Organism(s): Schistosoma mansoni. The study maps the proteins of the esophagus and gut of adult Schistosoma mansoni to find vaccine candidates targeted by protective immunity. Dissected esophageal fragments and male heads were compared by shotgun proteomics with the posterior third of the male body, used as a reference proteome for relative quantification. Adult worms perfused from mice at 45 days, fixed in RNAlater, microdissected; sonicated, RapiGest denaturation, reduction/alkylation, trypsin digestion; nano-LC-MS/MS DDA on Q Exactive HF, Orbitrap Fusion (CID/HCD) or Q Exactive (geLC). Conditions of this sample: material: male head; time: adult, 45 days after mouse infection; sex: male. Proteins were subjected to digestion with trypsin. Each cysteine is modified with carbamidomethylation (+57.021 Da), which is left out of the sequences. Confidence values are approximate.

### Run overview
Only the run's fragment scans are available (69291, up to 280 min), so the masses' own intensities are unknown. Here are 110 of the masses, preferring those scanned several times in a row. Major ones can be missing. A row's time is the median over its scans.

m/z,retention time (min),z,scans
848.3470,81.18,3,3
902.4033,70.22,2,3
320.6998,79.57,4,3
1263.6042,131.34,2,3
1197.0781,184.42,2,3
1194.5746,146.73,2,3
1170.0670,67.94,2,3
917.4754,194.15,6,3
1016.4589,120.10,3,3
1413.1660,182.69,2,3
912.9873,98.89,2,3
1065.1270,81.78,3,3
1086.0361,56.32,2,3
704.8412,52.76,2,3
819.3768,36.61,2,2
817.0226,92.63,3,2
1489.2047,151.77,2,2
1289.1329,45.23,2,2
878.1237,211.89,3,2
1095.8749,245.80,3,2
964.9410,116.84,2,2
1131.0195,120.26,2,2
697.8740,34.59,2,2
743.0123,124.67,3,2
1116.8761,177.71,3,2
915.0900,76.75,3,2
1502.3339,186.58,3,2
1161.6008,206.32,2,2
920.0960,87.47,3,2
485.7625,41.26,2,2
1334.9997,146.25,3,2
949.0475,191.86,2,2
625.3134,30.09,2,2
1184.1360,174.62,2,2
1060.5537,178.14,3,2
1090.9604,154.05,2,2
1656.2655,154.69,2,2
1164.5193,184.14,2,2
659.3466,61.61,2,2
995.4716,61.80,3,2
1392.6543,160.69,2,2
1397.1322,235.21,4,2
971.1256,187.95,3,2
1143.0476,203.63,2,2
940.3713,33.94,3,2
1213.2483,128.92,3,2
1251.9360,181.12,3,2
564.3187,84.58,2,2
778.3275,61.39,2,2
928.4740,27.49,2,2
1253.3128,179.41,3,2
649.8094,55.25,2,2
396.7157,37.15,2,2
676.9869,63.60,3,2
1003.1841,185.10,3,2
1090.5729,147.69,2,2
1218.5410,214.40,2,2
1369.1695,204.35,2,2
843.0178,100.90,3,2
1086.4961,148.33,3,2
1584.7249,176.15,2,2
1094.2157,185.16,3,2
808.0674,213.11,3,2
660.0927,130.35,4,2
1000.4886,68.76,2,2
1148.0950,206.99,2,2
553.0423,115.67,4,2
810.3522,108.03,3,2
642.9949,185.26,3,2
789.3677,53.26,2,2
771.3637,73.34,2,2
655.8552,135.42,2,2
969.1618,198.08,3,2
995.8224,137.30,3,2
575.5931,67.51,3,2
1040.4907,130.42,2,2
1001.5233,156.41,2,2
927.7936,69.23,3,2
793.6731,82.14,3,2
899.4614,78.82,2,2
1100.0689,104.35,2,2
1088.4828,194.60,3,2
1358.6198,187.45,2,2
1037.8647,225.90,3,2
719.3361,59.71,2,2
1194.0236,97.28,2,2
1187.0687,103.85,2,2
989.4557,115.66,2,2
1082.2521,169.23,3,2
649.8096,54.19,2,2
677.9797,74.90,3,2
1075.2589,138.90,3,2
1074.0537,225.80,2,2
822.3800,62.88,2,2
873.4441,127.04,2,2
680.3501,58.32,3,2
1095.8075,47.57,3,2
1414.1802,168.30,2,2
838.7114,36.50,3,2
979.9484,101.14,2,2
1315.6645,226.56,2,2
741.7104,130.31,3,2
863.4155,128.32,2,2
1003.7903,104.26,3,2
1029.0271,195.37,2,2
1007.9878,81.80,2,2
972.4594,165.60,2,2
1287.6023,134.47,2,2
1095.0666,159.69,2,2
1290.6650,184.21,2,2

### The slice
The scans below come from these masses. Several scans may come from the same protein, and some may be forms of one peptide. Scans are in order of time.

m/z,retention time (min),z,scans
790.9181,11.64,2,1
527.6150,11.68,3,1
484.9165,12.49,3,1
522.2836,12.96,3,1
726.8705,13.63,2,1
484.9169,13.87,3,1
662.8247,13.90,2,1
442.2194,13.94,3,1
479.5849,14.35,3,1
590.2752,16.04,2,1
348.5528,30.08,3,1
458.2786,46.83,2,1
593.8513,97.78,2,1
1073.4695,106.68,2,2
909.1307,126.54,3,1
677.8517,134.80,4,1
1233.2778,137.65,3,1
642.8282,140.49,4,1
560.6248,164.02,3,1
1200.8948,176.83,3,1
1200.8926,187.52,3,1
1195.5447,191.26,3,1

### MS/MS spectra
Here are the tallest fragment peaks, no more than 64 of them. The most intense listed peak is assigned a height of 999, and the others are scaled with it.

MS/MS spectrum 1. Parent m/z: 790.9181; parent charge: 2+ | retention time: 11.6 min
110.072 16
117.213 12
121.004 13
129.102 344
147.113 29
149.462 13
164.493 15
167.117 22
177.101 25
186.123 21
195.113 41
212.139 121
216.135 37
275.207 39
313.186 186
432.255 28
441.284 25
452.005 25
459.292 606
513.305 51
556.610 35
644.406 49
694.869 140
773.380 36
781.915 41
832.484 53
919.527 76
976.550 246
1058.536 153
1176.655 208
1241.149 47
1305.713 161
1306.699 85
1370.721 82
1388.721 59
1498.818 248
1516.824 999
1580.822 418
Suggested sequence: KM(ox)ESLGSTSGKPSKK
Reliability: very strong
Marked peaks: 459.292 [y4], 1580.822 [prec], 129.102 [y1-H2O], 976.550 [y10], 1176.655 [y12], 313.186 [int KPS], 1305.713 [y13], 212.139 [b2-CH4SO], 1370.721 [b14-CH4SO], 919.527 [y9], 832.484 [y8], 644.406 [y6], 781.915 [prec-H2O++], 275.207 [y2], 147.113 [y1], 441.284 [y4-H2O]

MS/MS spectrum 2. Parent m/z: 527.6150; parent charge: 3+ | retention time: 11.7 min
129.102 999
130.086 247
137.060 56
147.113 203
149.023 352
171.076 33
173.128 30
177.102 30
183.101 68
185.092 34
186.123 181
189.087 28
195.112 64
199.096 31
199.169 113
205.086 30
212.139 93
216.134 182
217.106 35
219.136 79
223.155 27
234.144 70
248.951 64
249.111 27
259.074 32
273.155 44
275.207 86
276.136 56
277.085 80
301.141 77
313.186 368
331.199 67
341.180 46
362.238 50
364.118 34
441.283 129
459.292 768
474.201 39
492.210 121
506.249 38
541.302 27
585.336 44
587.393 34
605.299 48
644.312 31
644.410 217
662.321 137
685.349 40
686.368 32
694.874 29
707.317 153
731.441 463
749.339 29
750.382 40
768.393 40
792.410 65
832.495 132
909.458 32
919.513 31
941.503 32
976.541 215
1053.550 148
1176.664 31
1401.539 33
Same neutral mass as scan 1, in a different charge state and at about the same time. The peaks in common include scan 1's y1, y2, y4, y6, y8, y9, y10 and y12.
Suggested sequence: KM(ox)ESLGSTSGKPSKK
Reliability: very strong
Marked peaks: 129.102 [y1-H2O], 459.292 [y4], 731.441 [y7], 313.186 [int KPS], 130.086 [y1-NH3], 644.410 [y6], 976.541 [y10], 147.113 [y1], 216.134 [int SK], 186.123 [int GK], 662.321 [b6], 832.495 [y8], 441.283 [y4-H2O], 492.210 [b4], 212.139 [b2-CH4SO], 275.207 [y2], 277.085 [int M(ox)E], 276.136 [b2], 362.238 [y3], 605.299 [b5], 341.180 [b3-CH4SO], 273.155 [int SGK], 685.349 [b7-CH4SO], 474.201 [b4-H2O], 364.118 [int M(ox)ES], 185.092 [int PS], 587.393 [y5], 171.076 [int ST-H2O], 259.074 [int M(ox)E-H2O], 919.513 [y9], 1176.664 [y12], 644.312 [b6-H2O], 749.339 [b7], 189.087 [int ST]

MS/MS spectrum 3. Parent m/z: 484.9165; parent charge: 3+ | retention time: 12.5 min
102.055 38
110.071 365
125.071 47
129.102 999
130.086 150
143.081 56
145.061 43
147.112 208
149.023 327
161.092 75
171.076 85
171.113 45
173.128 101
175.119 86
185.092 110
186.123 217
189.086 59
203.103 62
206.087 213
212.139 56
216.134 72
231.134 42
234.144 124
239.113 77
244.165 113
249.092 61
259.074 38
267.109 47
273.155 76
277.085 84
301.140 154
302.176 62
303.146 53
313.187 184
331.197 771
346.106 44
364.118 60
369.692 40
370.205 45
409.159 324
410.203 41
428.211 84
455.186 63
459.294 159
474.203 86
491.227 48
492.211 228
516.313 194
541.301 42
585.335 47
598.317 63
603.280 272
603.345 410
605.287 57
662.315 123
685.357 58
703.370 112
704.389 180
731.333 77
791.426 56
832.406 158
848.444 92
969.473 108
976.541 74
Relative to scan 1, this peptide measures about 128.09 Da lighter. Shared peaks include that scan's y1. Shifted by that mass: scan 1's y4 to 331.197 (y3 here), y6 to 516.313 (y5 here), y8 to 704.389 (y7 here), y9 to 791.426 (y8 here), y10 to 848.444 (y9 here).
Suggested sequence: KM(ox)ESLGSTSGKPSK
Reliability: very strong
Marked peaks: 129.102 [y1-H2O], 331.197 [y3], 603.345 [y6], 492.211 [b4], 147.112 [y1], 516.313 [y5], 313.187 [y3-H2O], 704.389 [y7], 459.294 [y4], 130.086 [y1-NH3], 234.144 [y2], 662.315 [b6], 848.444 [y9], 474.203 [b4-H2O], 428.211 [b4-CH4SO], 731.333 [b7-H2O], 273.155 [int SGK], 216.134 [y2-H2O], 598.317 [b6-CH4SO], 302.176 [y6++], 364.118 [int M(ox)ES], 212.139 [b2-CH4SO], 791.426 [y8], 585.335 [y6-H2O], 370.205 [int SGKP], 346.106 [int M(ox)ES-H2O], 541.301 [b5-CH4SO], 102.055 [immonium E]

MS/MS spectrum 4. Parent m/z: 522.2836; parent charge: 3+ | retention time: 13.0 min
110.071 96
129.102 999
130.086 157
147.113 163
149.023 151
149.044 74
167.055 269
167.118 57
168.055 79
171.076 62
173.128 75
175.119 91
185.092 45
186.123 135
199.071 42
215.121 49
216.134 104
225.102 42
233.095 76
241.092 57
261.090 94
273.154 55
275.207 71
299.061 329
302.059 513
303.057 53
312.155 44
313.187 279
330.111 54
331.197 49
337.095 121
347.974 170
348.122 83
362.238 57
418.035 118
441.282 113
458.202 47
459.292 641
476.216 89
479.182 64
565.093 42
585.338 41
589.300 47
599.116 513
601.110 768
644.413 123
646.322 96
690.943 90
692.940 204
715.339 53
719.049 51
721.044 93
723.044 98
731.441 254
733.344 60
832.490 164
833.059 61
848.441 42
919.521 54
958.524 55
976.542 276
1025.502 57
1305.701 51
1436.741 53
Compared with scan 1, the neutral mass is about 15.99 Da lighter. Recurring here: scan 1's y1, y2, y4, y6, y8, y9, y10 and y13.
Suggested sequence: KMESLGSTSGKPSKK
Reliability: very strong
Marked peaks: 129.102 [y1-H2O], 459.292 [y4], 313.187 [int KPS], 976.542 [y10], 731.441 [y7], 832.490 [y8], 147.113 [y1], 130.086 [y1-NH3], 644.413 [y6], 441.282 [y4-H2O], 646.322 [b6], 476.216 [b4], 348.122 [int MES], 275.207 [y2], 362.238 [y3], 958.524 [y10-H2O], 273.154 [int SGK], 919.521 [y9], 330.111 [int MES-H2O], 715.339 [b7-H2O], 1436.741 [y14], 1305.701 [y13], 458.202 [b4-H2O], 589.300 [b5]

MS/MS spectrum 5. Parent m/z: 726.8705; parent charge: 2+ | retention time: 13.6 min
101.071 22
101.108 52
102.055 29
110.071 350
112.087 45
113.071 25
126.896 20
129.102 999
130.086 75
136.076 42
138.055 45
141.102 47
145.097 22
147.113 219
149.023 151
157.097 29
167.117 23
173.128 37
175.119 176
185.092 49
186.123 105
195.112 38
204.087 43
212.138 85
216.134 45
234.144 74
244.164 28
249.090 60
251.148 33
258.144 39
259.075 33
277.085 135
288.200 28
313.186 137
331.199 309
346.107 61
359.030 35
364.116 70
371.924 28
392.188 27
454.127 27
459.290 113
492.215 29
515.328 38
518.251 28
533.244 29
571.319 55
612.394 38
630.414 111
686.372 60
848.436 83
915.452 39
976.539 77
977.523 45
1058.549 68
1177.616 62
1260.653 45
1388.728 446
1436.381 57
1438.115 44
The same neutral mass as scan 3, at another charge. Shared peaks include scan 3's b4, y1, y2, y3, y4 and y9.
Suggested sequence: KM(ox)ESLGSTSGKPSK
Reliability: very strong
Marked peaks: 129.102 [y1-H2O], 331.199 [y3], 147.113 [y1], 313.186 [y3-H2O], 459.290 [y4], 212.138 [b2-CH4SO], 848.436 [y9], 130.086 [y1-NH3], 234.144 [y2], 364.116 [int M(ox)ES], 1058.549 [b11-CH4SO], 1177.616 [y12], 346.107 [int M(ox)ES-H2O], 686.372 [y7-H2O], 101.108 [a1], 216.134 [y2-H2O], 258.144 [int SLG], 492.215 [b4], 102.055 [immonium E]

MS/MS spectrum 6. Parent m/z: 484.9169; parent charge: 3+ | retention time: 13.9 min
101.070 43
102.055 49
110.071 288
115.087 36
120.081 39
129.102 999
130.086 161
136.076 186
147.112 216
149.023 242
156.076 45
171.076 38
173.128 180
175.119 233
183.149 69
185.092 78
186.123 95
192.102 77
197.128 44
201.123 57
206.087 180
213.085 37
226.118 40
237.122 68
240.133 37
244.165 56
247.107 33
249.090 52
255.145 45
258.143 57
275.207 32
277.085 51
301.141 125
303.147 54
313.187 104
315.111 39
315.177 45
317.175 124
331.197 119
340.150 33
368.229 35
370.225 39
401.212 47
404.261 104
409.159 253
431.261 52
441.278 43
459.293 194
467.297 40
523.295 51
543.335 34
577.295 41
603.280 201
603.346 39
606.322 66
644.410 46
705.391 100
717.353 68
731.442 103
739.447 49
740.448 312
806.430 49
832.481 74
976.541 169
Compared with scan 1, this peptide measures about 128.09 Da lighter. Shared peaks include scan 1's y1, y2, y4, y6, y8 and y10.
Suggested sequence: M(ox)ESLGSTSGKPSKK
Reliability: very strong
Marked peaks: 129.102 [y1-H2O], 147.112 [y1], 459.293 [y4], 976.541 [y10], 130.086 [y1-NH3], 731.442 [y7], 832.481 [y8], 249.090 [a2], 277.085 [b2], 102.055 [immonium E], 644.410 [y6], 441.278 [y4-H2O], 213.085 [b2-CH4SO], 275.207 [y2]

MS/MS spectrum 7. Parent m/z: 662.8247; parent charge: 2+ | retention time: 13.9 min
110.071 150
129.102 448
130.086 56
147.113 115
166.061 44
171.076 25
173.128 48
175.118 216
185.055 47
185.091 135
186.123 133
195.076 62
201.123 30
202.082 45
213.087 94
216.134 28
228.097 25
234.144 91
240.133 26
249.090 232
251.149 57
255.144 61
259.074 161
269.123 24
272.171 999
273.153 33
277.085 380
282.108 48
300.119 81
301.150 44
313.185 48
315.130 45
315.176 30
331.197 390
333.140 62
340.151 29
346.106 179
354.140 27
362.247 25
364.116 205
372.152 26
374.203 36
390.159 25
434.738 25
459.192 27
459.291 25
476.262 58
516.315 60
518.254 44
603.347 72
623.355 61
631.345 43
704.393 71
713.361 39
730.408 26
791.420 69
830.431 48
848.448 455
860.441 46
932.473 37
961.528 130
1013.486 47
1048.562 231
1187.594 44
Relative to scan 5, this peptide measures about 128.09 Da lighter. Recurring here: that scan's y1, y2, y3, y4 and y9. Shifted by that mass: that scan's b4 to 364.116 (b3 here).
Suggested sequence: M(ox)ESLGSTSGKPSK
Reliability: very strong
Marked peaks: 848.448 [y9], 129.102 [y1-H2O], 331.197 [y3], 277.085 [b2], 249.090 [a2], 1048.562 [y11], 364.116 [b3], 346.106 [b3-H2O], 259.074 [b2-H2O], 185.091 [int PS], 186.123 [int GK], 961.528 [y10], 147.113 [y1], 213.087 [b2-CH4SO], 234.144 [y2], 300.119 [b3-CH4SO], 603.347 [y6], 704.393 [y7], 791.420 [y8], 333.140 [int GSTS], 255.144 [int SGK-H2O], 516.315 [y5], 130.086 [y1-NH3], 173.128 [int SL-CO], 830.431 [y9-H2O], 313.185 [y3-H2O], 374.203 [int TSGK], 273.153 [int SGK], 201.123 [int SL], 216.134 [y2-H2O], 459.192 [b4-H2O], 459.291 [y4]

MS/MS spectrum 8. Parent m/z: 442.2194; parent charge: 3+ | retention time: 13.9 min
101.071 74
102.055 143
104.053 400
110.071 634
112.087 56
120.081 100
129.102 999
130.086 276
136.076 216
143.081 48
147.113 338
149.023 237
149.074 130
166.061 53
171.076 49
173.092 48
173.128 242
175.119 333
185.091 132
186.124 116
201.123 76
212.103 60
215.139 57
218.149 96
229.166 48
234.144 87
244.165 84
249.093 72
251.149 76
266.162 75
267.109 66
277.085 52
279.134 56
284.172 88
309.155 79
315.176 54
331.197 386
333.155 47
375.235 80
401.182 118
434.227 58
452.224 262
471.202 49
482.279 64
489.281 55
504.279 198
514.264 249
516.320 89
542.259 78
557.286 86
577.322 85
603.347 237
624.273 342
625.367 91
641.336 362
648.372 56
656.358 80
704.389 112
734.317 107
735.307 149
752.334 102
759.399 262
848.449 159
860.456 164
The same neutral mass as scan 7, in a different charge state and at about the same time. The peaks in common include scan 7's b2, y1, y2, y3, y5, y6, y7 and y9.
Suggested sequence: M(ox)ESLGSTSGKPSK
Reliability: very strong
Marked peaks: 129.102 [y1-H2O], 104.053 [immonium M], 331.197 [y3], 147.113 [y1], 130.086 [y1-NH3], 603.347 [y6], 848.449 [y9], 102.055 [immonium E], 704.389 [y7], 516.320 [y5], 234.144 [y2], 249.093 [a2], 277.085 [b2]

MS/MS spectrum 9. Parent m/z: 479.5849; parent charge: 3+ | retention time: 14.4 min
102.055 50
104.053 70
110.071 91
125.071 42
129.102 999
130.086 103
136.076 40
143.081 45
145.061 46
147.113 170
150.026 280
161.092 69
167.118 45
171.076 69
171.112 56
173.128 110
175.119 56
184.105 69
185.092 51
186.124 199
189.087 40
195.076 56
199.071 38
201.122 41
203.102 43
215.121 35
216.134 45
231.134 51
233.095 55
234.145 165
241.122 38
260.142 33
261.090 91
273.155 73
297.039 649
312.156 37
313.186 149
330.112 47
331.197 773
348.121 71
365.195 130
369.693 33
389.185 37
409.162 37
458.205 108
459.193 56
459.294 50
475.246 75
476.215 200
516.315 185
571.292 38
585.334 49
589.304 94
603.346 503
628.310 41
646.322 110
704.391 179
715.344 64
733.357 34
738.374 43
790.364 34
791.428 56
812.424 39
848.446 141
Compared with scan 5, this peptide measures about 15.99 Da lighter. Shared peaks include scan 5's y1, y2, y3, y4 and y9. Moved by the same mass: scan 5's b4 to 476.215.
Suggested sequence: KMESLGSTSGKPSK
Reliability: very strong
Marked peaks: 129.102 [y1-H2O], 331.197 [y3], 603.346 [y6], 476.215 [b4], 186.124 [int GK], 516.315 [y5], 704.391 [y7], 147.113 [y1], 234.145 [y2], 313.186 [y3-H2O], 848.446 [y9], 173.128 [int SL-CO], 646.322 [b6], 458.205 [b4-H2O], 130.086 [y1-NH3], 589.304 [b5], 261.090 [int ME], 273.155 [int SGK], 348.121 [int MES], 104.053 [immonium M], 171.076 [int ST-H2O], 161.092 [int ST-CO], 715.344 [b7-H2O], 459.193 [b4-NH3], 171.112 [int LG], 791.428 [y8], 233.095 [int ME-CO], 185.092 [int PS], 102.055 [immonium E], 459.294 [y4], 585.334 [y6-H2O], 330.112 [int MES-H2O], 145.061 [int GS], 216.134 [y2-H2O], 201.122 [int SL], 628.310 [b6-H2O], 189.087 [int ST], 571.292 [b5-H2O], 389.185 [b3], 733.357 [b7], 260.142 [b2]

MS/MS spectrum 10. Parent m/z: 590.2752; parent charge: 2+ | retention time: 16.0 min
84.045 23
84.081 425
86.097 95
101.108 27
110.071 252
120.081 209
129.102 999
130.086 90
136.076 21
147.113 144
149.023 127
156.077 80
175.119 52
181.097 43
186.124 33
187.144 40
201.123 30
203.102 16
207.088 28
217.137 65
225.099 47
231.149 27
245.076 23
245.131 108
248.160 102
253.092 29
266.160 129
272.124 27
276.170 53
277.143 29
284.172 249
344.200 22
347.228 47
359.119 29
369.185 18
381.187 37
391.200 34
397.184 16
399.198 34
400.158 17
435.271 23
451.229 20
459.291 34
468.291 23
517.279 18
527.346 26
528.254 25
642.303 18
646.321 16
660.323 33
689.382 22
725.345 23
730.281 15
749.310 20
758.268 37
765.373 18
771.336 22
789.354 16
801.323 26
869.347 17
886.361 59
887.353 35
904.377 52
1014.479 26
Suggested sequence: FKDENFN(deam)HK
Reliability: strong
Also possible: FKDEN(deam)FNHK, very weak
The fragments leave the site open.
Marked peaks, assuming the first: 129.102 [y1-H2O], 84.081 [immonium K-NH3], 110.071 [immonium H], 284.172 [y2], 120.081 [immonium F], 147.113 [y1], 266.160 [y2-H2O], 130.086 [y1-NH3], 886.361 [y7-H2O], 276.170 [b2], 904.377 [y7], 381.187 [y3-H2O], 887.353 [y7-NH3], 399.198 [y3], 391.200 [b3], 359.119 [int DEN], 101.108 [immonium K], 528.254 [y4-H2O], 84.045 [immonium E-H2O], 771.336 [y6-H2O], 400.158 [int FN(deam)H], 789.354 [y6]

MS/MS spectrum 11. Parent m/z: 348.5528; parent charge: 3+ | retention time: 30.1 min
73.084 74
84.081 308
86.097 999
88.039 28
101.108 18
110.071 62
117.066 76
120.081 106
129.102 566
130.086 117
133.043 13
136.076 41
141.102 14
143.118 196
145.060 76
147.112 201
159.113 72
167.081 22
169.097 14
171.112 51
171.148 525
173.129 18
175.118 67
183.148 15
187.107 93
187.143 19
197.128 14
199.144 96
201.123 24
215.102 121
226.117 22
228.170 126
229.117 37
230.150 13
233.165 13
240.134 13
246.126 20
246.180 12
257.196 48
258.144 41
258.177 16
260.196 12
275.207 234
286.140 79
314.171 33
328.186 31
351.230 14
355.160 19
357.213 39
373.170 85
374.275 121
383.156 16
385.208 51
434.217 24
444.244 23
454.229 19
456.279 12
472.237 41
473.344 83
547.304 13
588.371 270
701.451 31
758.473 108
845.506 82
Suggested sequence: VVSGIDVVKK
Reliability: very strong
Marked peaks: 86.097 [immonium L/I], 129.102 [y1-H2O], 171.148 [a2], 84.081 [immonium K-NH3], 588.371 [y5], 275.207 [y2], 147.112 [y1], 143.118 [int GI-CO], 228.170 [int VK], 215.102 [int DV], 374.275 [y3], 130.086 [y1-NH3], 758.473 [y7], 199.144 [b2], 187.107 [int VS], 373.170 [int SGID], 473.344 [y4], 845.506 [y8], 286.140 [int GID], 117.066 [int SG-CO], 145.060 [int SG], 159.113 [int VS-CO], 385.208 [int GIDV], 171.112 [int GI], 257.196 [y2-H2O], 258.144 [int SGI], 357.213 [int VSGI], 229.117 [int ID], 314.171 [int DVV], 328.186 [int IDV], 701.451 [y6], 88.039 [immonium D], 201.123 [int ID-CO], 101.108 [immonium K], 258.177 [a3], 169.097 [int VS-H2O], 351.230 [y6++], 240.134 [int SGI-H2O], 456.279 [b5]

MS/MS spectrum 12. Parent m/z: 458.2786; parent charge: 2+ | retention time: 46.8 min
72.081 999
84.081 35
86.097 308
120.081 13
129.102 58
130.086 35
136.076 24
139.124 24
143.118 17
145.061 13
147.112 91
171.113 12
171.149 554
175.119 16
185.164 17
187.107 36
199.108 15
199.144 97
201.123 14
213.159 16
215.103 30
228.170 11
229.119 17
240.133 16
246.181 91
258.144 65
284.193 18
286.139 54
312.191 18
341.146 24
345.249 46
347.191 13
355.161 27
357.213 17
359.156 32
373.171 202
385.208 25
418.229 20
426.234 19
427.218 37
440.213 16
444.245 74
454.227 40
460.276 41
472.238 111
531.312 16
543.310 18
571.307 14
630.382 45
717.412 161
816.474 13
Compared with scan 11, this peptide measures about 128.09 Da lighter. The peaks in common include scan 11's b2 and y1. Shifted by that mass: scan 11's y3 to 246.181 (y2 here), y4 to 345.249 (y3 here), y5 to 460.276 (y4 here), y7 to 630.382 (y6 here), y8 to 717.412 (y7 here).
Suggested sequence: VVSGIDVVK
Reliability: very strong
Marked peaks: 72.081 [immonium V], 171.149 [a2], 86.097 [immonium L/I], 373.171 [int SGID], 717.412 [y7], 199.144 [b2], 246.181 [y2], 147.112 [y1], 258.144 [int SGI], 129.102 [y1-H2O], 286.139 [int GID], 345.249 [y3], 630.382 [y6], 460.276 [y4], 187.107 [int VS], 130.086 [y1-NH3], 84.081 [immonium K-NH3], 215.103 [int DV], 385.208 [int GIDV], 543.310 [a6], 229.119 [int ID], 143.118 [int GI-CO], 357.213 [int VSGI], 240.133 [int SGI-H2O], 201.123 [int ID-CO], 571.307 [b6], 816.474 [y8], 145.061 [int SG], 171.113 [int GI], 228.170 [y2-H2O]

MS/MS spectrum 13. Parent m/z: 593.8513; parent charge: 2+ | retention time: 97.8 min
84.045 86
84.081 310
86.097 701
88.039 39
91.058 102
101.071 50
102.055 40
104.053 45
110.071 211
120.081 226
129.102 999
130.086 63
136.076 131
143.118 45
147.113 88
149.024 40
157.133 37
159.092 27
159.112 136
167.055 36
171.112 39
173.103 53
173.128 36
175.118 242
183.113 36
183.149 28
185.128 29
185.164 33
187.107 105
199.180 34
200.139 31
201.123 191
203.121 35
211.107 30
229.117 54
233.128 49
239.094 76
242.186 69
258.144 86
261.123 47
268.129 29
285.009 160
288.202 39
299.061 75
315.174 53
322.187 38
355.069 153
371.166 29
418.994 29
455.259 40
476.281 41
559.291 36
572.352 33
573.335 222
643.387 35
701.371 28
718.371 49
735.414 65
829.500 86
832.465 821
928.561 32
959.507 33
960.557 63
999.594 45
Suggested sequence: (ac)-ALKPYLNAVR
Reliability: very strong
Marked peaks: 832.465 [y7], 86.097 [immonium L/I], 84.081 [immonium K-NH3], 175.118 [y1], 136.076 [immonium Y], 735.414 [y6], 960.557 [y8], 572.352 [y5]

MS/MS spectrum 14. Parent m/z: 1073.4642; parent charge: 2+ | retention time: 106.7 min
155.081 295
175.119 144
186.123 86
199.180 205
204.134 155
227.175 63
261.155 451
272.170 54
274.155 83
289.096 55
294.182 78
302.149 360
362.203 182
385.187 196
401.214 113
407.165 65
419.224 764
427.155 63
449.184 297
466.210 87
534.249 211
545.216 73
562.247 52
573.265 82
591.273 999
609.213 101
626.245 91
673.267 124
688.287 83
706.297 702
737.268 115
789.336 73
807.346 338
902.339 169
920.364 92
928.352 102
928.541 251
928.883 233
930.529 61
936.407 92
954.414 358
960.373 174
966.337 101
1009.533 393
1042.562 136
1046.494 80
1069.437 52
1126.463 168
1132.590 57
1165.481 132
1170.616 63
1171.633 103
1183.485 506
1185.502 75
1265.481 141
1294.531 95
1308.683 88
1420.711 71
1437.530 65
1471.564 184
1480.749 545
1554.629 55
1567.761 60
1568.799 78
Suggested sequence: IIPGFM(ox)CQGGDFTN(deam)GDGTGGK
Reliability: strong
Marked peaks: 591.273 [y7], 419.224 [y5], 706.297 [y8], 1183.485 [y13], 261.155 [y3], 302.149 [int PGF], 954.414 [y10], 807.346 [y9], 449.184 [int PGFM(ox)], 155.081 [int PG], 534.249 [y6], 199.180 [a2], 1471.564 [y15], 362.203 [y4], 960.373 [y19++], 1126.463 [y12], 204.134 [y2], 1165.481 [y13-H2O], 737.268 [int PGFM(ox)CQ], 401.214 [y5-H2O], 609.213 [int PGFM(ox)C], 936.407 [y10-H2O], 186.123 [y2-H2O], 688.287 [y8-H2O], 573.265 [y7-H2O], 789.336 [y9-H2O], 227.175 [b2], 289.096 [int CQ], 1069.437 [y11]

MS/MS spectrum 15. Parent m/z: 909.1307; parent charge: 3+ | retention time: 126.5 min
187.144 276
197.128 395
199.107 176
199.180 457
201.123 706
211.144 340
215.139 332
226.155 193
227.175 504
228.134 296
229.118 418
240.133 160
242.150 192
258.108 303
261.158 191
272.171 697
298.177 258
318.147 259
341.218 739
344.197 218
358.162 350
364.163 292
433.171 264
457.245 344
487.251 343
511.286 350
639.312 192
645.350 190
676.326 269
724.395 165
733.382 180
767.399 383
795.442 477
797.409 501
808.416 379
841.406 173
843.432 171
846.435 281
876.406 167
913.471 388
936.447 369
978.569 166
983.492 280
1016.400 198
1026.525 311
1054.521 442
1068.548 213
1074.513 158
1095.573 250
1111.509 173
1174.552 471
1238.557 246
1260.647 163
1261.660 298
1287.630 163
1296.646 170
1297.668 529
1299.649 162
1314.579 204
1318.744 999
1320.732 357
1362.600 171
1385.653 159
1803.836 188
Suggested sequence: RKPVPGYDISFLITNFHTEQM(ox)SK as its M+1 isotope
Reliability: very weak
Marked peaks: 797.409 [y13-H2O++], 1174.552 [y10-CH4SO], 913.471 [b8], 457.245 [b8++], 364.163 [y3-NH3], 676.326 [y11++], 1095.573 [b10-H2O], 1238.557 [y10], 841.406 [y14-NH3++], 876.406 [y7]

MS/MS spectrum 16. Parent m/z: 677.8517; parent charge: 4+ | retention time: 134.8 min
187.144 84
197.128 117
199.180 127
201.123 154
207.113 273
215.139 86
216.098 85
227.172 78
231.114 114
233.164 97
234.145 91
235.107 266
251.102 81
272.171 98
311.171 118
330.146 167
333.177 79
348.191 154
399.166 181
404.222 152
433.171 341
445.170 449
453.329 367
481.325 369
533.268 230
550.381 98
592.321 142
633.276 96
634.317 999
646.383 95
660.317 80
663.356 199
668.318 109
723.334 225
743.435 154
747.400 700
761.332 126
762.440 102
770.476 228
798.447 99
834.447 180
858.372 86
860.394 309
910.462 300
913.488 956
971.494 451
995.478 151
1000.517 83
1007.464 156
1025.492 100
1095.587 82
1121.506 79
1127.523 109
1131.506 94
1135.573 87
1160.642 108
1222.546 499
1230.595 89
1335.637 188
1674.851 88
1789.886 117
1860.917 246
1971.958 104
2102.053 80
Suggested sequence: RKPVPGYDISFLITNFHTEQMSK
Reliability: strong
Marked peaks: 913.488 [b8], 1222.546 [y10], 481.325 [b4], 453.329 [a4], 433.171 [int PGYD], 860.394 [y7], 723.334 [y6], 1335.637 [y11], 1007.464 [y8], 348.191 [int ISF], 668.318 [y11++], 234.145 [y2], 1095.587 [b10-H2O], 1121.506 [y9]

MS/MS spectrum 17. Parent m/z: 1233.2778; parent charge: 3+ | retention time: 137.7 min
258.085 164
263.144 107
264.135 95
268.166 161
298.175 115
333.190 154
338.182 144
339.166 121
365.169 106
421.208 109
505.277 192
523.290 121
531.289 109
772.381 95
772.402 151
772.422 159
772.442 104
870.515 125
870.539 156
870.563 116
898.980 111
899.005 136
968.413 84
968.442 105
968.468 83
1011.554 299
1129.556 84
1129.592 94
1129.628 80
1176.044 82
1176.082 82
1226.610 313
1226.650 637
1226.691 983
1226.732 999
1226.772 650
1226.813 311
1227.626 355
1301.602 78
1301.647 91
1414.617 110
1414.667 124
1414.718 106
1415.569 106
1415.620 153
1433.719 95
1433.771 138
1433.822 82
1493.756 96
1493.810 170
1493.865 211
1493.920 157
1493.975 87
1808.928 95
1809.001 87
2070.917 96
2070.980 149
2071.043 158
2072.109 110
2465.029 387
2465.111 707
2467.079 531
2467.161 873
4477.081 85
Suggested sequence: unassigned

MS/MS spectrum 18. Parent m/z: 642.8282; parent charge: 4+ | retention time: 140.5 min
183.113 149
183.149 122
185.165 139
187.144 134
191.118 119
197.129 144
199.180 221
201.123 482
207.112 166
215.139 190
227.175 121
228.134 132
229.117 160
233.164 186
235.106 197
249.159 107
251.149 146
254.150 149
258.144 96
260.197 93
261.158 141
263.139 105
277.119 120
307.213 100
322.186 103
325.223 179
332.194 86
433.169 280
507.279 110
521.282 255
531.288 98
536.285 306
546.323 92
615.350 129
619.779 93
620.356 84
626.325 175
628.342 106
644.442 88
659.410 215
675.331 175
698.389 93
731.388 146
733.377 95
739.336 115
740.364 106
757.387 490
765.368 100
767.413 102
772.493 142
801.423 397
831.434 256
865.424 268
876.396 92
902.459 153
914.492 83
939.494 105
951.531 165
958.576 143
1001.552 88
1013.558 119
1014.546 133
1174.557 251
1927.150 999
Suggested sequence: KPVPGYDISFLITNFHTEQM(ox)SK
Reliability: weak
Marked peaks: 757.387 [b7], 1174.557 [y10-CH4SO], 325.223 [b3], 675.331 [y6-CH4SO], 739.336 [y6], 740.364 [b7-NH3], 939.494 [b9-H2O], 307.213 [b3-H2O], 619.779 [y10++], 876.396 [y7]

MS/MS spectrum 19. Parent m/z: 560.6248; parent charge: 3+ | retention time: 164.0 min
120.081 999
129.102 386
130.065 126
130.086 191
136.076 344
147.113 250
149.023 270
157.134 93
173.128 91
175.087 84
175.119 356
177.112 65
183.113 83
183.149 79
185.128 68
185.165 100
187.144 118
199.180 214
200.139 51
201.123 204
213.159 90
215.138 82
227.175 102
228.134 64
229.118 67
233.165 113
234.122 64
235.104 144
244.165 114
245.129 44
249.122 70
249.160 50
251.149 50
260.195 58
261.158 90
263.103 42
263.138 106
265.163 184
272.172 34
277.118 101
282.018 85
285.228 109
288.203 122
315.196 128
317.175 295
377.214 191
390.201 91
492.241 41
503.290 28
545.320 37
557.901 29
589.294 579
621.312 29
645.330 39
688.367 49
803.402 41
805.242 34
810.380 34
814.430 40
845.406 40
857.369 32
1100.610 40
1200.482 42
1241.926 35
Suggested sequence: IIFELFNDVPDTTR
Reliability: very strong
Marked peaks: 120.081 [immonium F], 589.294 [y5], 175.119 [y1], 199.180 [a2], 377.214 [y3], 227.175 [b2], 390.201 [int IFE], 688.367 [y6], 492.241 [y4], 503.290 [b4]

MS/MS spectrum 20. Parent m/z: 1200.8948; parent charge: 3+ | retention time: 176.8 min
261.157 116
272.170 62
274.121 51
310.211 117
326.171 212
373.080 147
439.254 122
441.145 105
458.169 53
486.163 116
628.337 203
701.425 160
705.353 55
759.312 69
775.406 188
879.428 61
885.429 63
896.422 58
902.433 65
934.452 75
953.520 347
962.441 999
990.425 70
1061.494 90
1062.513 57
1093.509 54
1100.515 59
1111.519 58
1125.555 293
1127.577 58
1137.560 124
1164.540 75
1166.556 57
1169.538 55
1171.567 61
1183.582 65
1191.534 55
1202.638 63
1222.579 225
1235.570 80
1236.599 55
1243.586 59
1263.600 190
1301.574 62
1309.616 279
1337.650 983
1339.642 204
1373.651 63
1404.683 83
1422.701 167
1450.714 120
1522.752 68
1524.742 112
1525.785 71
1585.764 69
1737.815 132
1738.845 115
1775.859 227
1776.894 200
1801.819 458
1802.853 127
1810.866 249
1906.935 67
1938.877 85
Suggested sequence: HEAFSLSM(ox)ANAGPNTNGSQFFITTVPCSWLDGK
Reliability: weak
Marked peaks: 962.441 [y8], 1263.600 [y11], 1061.494 [y9], 934.452 [y16-H2O++], 990.425 [b9], 1111.519 [b11-CH4SO], 705.353 [y6], 1169.538 [b22++]

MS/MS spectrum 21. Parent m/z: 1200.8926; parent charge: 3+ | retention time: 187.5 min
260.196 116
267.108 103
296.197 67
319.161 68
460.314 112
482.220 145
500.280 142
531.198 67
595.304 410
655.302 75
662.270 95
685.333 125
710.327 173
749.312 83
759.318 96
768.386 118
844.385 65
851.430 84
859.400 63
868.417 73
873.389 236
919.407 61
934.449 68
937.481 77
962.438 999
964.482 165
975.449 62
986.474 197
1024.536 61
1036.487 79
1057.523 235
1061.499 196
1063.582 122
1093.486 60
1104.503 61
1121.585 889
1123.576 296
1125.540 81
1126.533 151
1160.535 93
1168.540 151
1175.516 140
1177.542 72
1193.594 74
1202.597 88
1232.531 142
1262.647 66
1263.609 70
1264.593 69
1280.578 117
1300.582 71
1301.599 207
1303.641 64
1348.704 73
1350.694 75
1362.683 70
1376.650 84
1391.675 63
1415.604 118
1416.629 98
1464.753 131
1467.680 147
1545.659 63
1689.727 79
Suggested sequence: HEAFSLSM(ox)ANAGPNTNGSQFFITTVPCSWLDGK
Reliability: strong
Marked peaks: 962.438 [y8], 1061.499 [y9], 1168.540 [b12-CH4SO], 1232.531 [b12], 1175.516 [b11], 685.333 [b6], 267.108 [b2], 759.318 [int PCSWLD], 1160.535 [b22-H2O++], 1263.609 [y11], 319.161 [y3], 934.449 [y16-H2O++], 919.407 [b8]

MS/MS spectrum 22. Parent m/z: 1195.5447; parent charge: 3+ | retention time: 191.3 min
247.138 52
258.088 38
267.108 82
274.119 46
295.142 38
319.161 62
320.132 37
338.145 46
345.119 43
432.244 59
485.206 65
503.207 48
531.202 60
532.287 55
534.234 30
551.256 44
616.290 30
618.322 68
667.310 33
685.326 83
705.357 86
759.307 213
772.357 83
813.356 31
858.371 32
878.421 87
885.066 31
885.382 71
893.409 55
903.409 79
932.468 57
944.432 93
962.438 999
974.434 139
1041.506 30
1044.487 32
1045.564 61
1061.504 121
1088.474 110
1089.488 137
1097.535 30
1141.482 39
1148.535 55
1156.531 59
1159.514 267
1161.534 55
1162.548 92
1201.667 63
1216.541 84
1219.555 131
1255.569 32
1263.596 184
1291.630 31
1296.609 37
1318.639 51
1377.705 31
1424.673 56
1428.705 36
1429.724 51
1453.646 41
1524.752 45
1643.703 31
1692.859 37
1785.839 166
Relative to scan 21, the neutral mass is about 16.04 Da lighter. The peaks in common include scan 21's b2, b6, y3, y8, y9 and y11.
Suggested sequence: HEAFSLSMANAGPNTNGSQFFITTVPCSWLDGK
Reliability: strong
Marked peaks: 962.438 [y8], 1159.514 [b11], 759.307 [int PCSWLD], 1263.596 [y11], 974.434 [b9], 1061.504 [y9], 1088.474 [b10], 944.432 [y8-H2O], 1162.548 [y10], 705.357 [y6], 1216.541 [b12], 685.326 [b6], 772.357 [b7], 267.108 [b2], 903.409 [b8], 885.382 [b8-H2O], 618.322 [y5], 485.206 [b4], 319.161 [y3], 531.202 [int PCSW], 432.244 [y4], 1161.534 [b22++], 338.145 [b3], 274.119 [int SW], 345.119 [int PCS], 258.088 [int PC], 295.142 [int FF], 320.132 [b3-H2O], 667.310 [b6-H2O], 1044.487 [y9-NH3], 813.356 [b16-NH3++]

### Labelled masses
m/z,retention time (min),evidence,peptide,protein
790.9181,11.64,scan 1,KM(ox)ESLGSTSGKPSKK,Peptidyl-prolyl cis-trans isomerase (Q26565)
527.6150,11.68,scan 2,KM(ox)ESLGSTSGKPSKK,Peptidyl-prolyl cis-trans isomerase (Q26565)
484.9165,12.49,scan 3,KM(ox)ESLGSTSGKPSK,Peptidyl-prolyl cis-trans isomerase (Q26565)
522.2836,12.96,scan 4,KMESLGSTSGKPSKK,Peptidyl-prolyl cis-trans isomerase (Q26565)
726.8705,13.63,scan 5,KM(ox)ESLGSTSGKPSK,Peptidyl-prolyl cis-trans isomerase (Q26565)
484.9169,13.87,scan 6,M(ox)ESLGSTSGKPSKK,Peptidyl-prolyl cis-trans isomerase (Q26565)
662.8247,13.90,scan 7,M(ox)ESLGSTSGKPSK,Peptidyl-prolyl cis-trans isomerase (Q26565)
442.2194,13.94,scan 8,M(ox)ESLGSTSGKPSK,Peptidyl-prolyl cis-trans isomerase (Q26565)
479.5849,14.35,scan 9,KMESLGSTSGKPSK,Peptidyl-prolyl cis-trans isomerase (Q26565)
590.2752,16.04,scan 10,FKDENFN(deam)HK (site uncertain),Peptidyl-prolyl cis-trans isomerase (Q26565)
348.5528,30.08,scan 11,VVSGIDVVKK,Peptidyl-prolyl cis-trans isomerase (Q26565)
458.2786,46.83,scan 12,VVSGIDVVK,Peptidyl-prolyl cis-trans isomerase (Q26565)
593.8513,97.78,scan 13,(ac)-ALKPYLNAVR,Actin-related protein 2/3 complex subunit 4 (A0A5K4FDI4)
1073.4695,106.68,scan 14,IIPGFM(ox)CQGGDFTN(deam)GDGTGGK,Peptidyl-prolyl cis-trans isomerase (Q26565)
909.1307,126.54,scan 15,RKPVPGYDISFLITNFHTEQM(ox)SK as its M+1 isotope (only a guess),"Actin-related protein 2/3 complex subunit 4 (A0A5K4FDI4), if the peptide is right"
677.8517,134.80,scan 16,RKPVPGYDISFLITNFHTEQMSK,Actin-related protein 2/3 complex subunit 4 (A0A5K4FDI4)
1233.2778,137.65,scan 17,unknown,-
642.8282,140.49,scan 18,KPVPGYDISFLITNFHTEQM(ox)SK (uncertain),"Actin-related protein 2/3 complex subunit 4 (A0A5K4FDI4), if the peptide is right"
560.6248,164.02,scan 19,IIFELFNDVPDTTR,Peptidyl-prolyl cis-trans isomerase (Q26565)
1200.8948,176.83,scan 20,HEAFSLSM(ox)ANAGPNTNGSQFFITTVPCSWLDGK (uncertain),"Peptidyl-prolyl cis-trans isomerase (Q26565), if the peptide is right"
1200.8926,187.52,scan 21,HEAFSLSM(ox)ANAGPNTNGSQFFITTVPCSWLDGK,Peptidyl-prolyl cis-trans isomerase (Q26565)
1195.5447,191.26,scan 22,HEAFSLSMANAGPNTNGSQFFITTVPCSWLDGK,Peptidyl-prolyl cis-trans isomerase (Q26565)

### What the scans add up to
- Scans 1, 2, 3, 4, 5, 6, 7, 8, 9, 10, 11, 12, 14, 19, 21 and 22: 10 peptides of Peptidyl-prolyl cis-trans isomerase (Q26565). These scans cover residues 19-32, 54-74, 81-122 and 129-152 of its 161 residues. Scan 20 may belong here too.
- Scans 13 and 16: 2 peptides of Actin-related protein 2/3 complex subunit 4 (A0A5K4FDI4). These scans cover residues 2-11 and 104-126 of its 167 residues. Scans 15 and 18 may belong here too.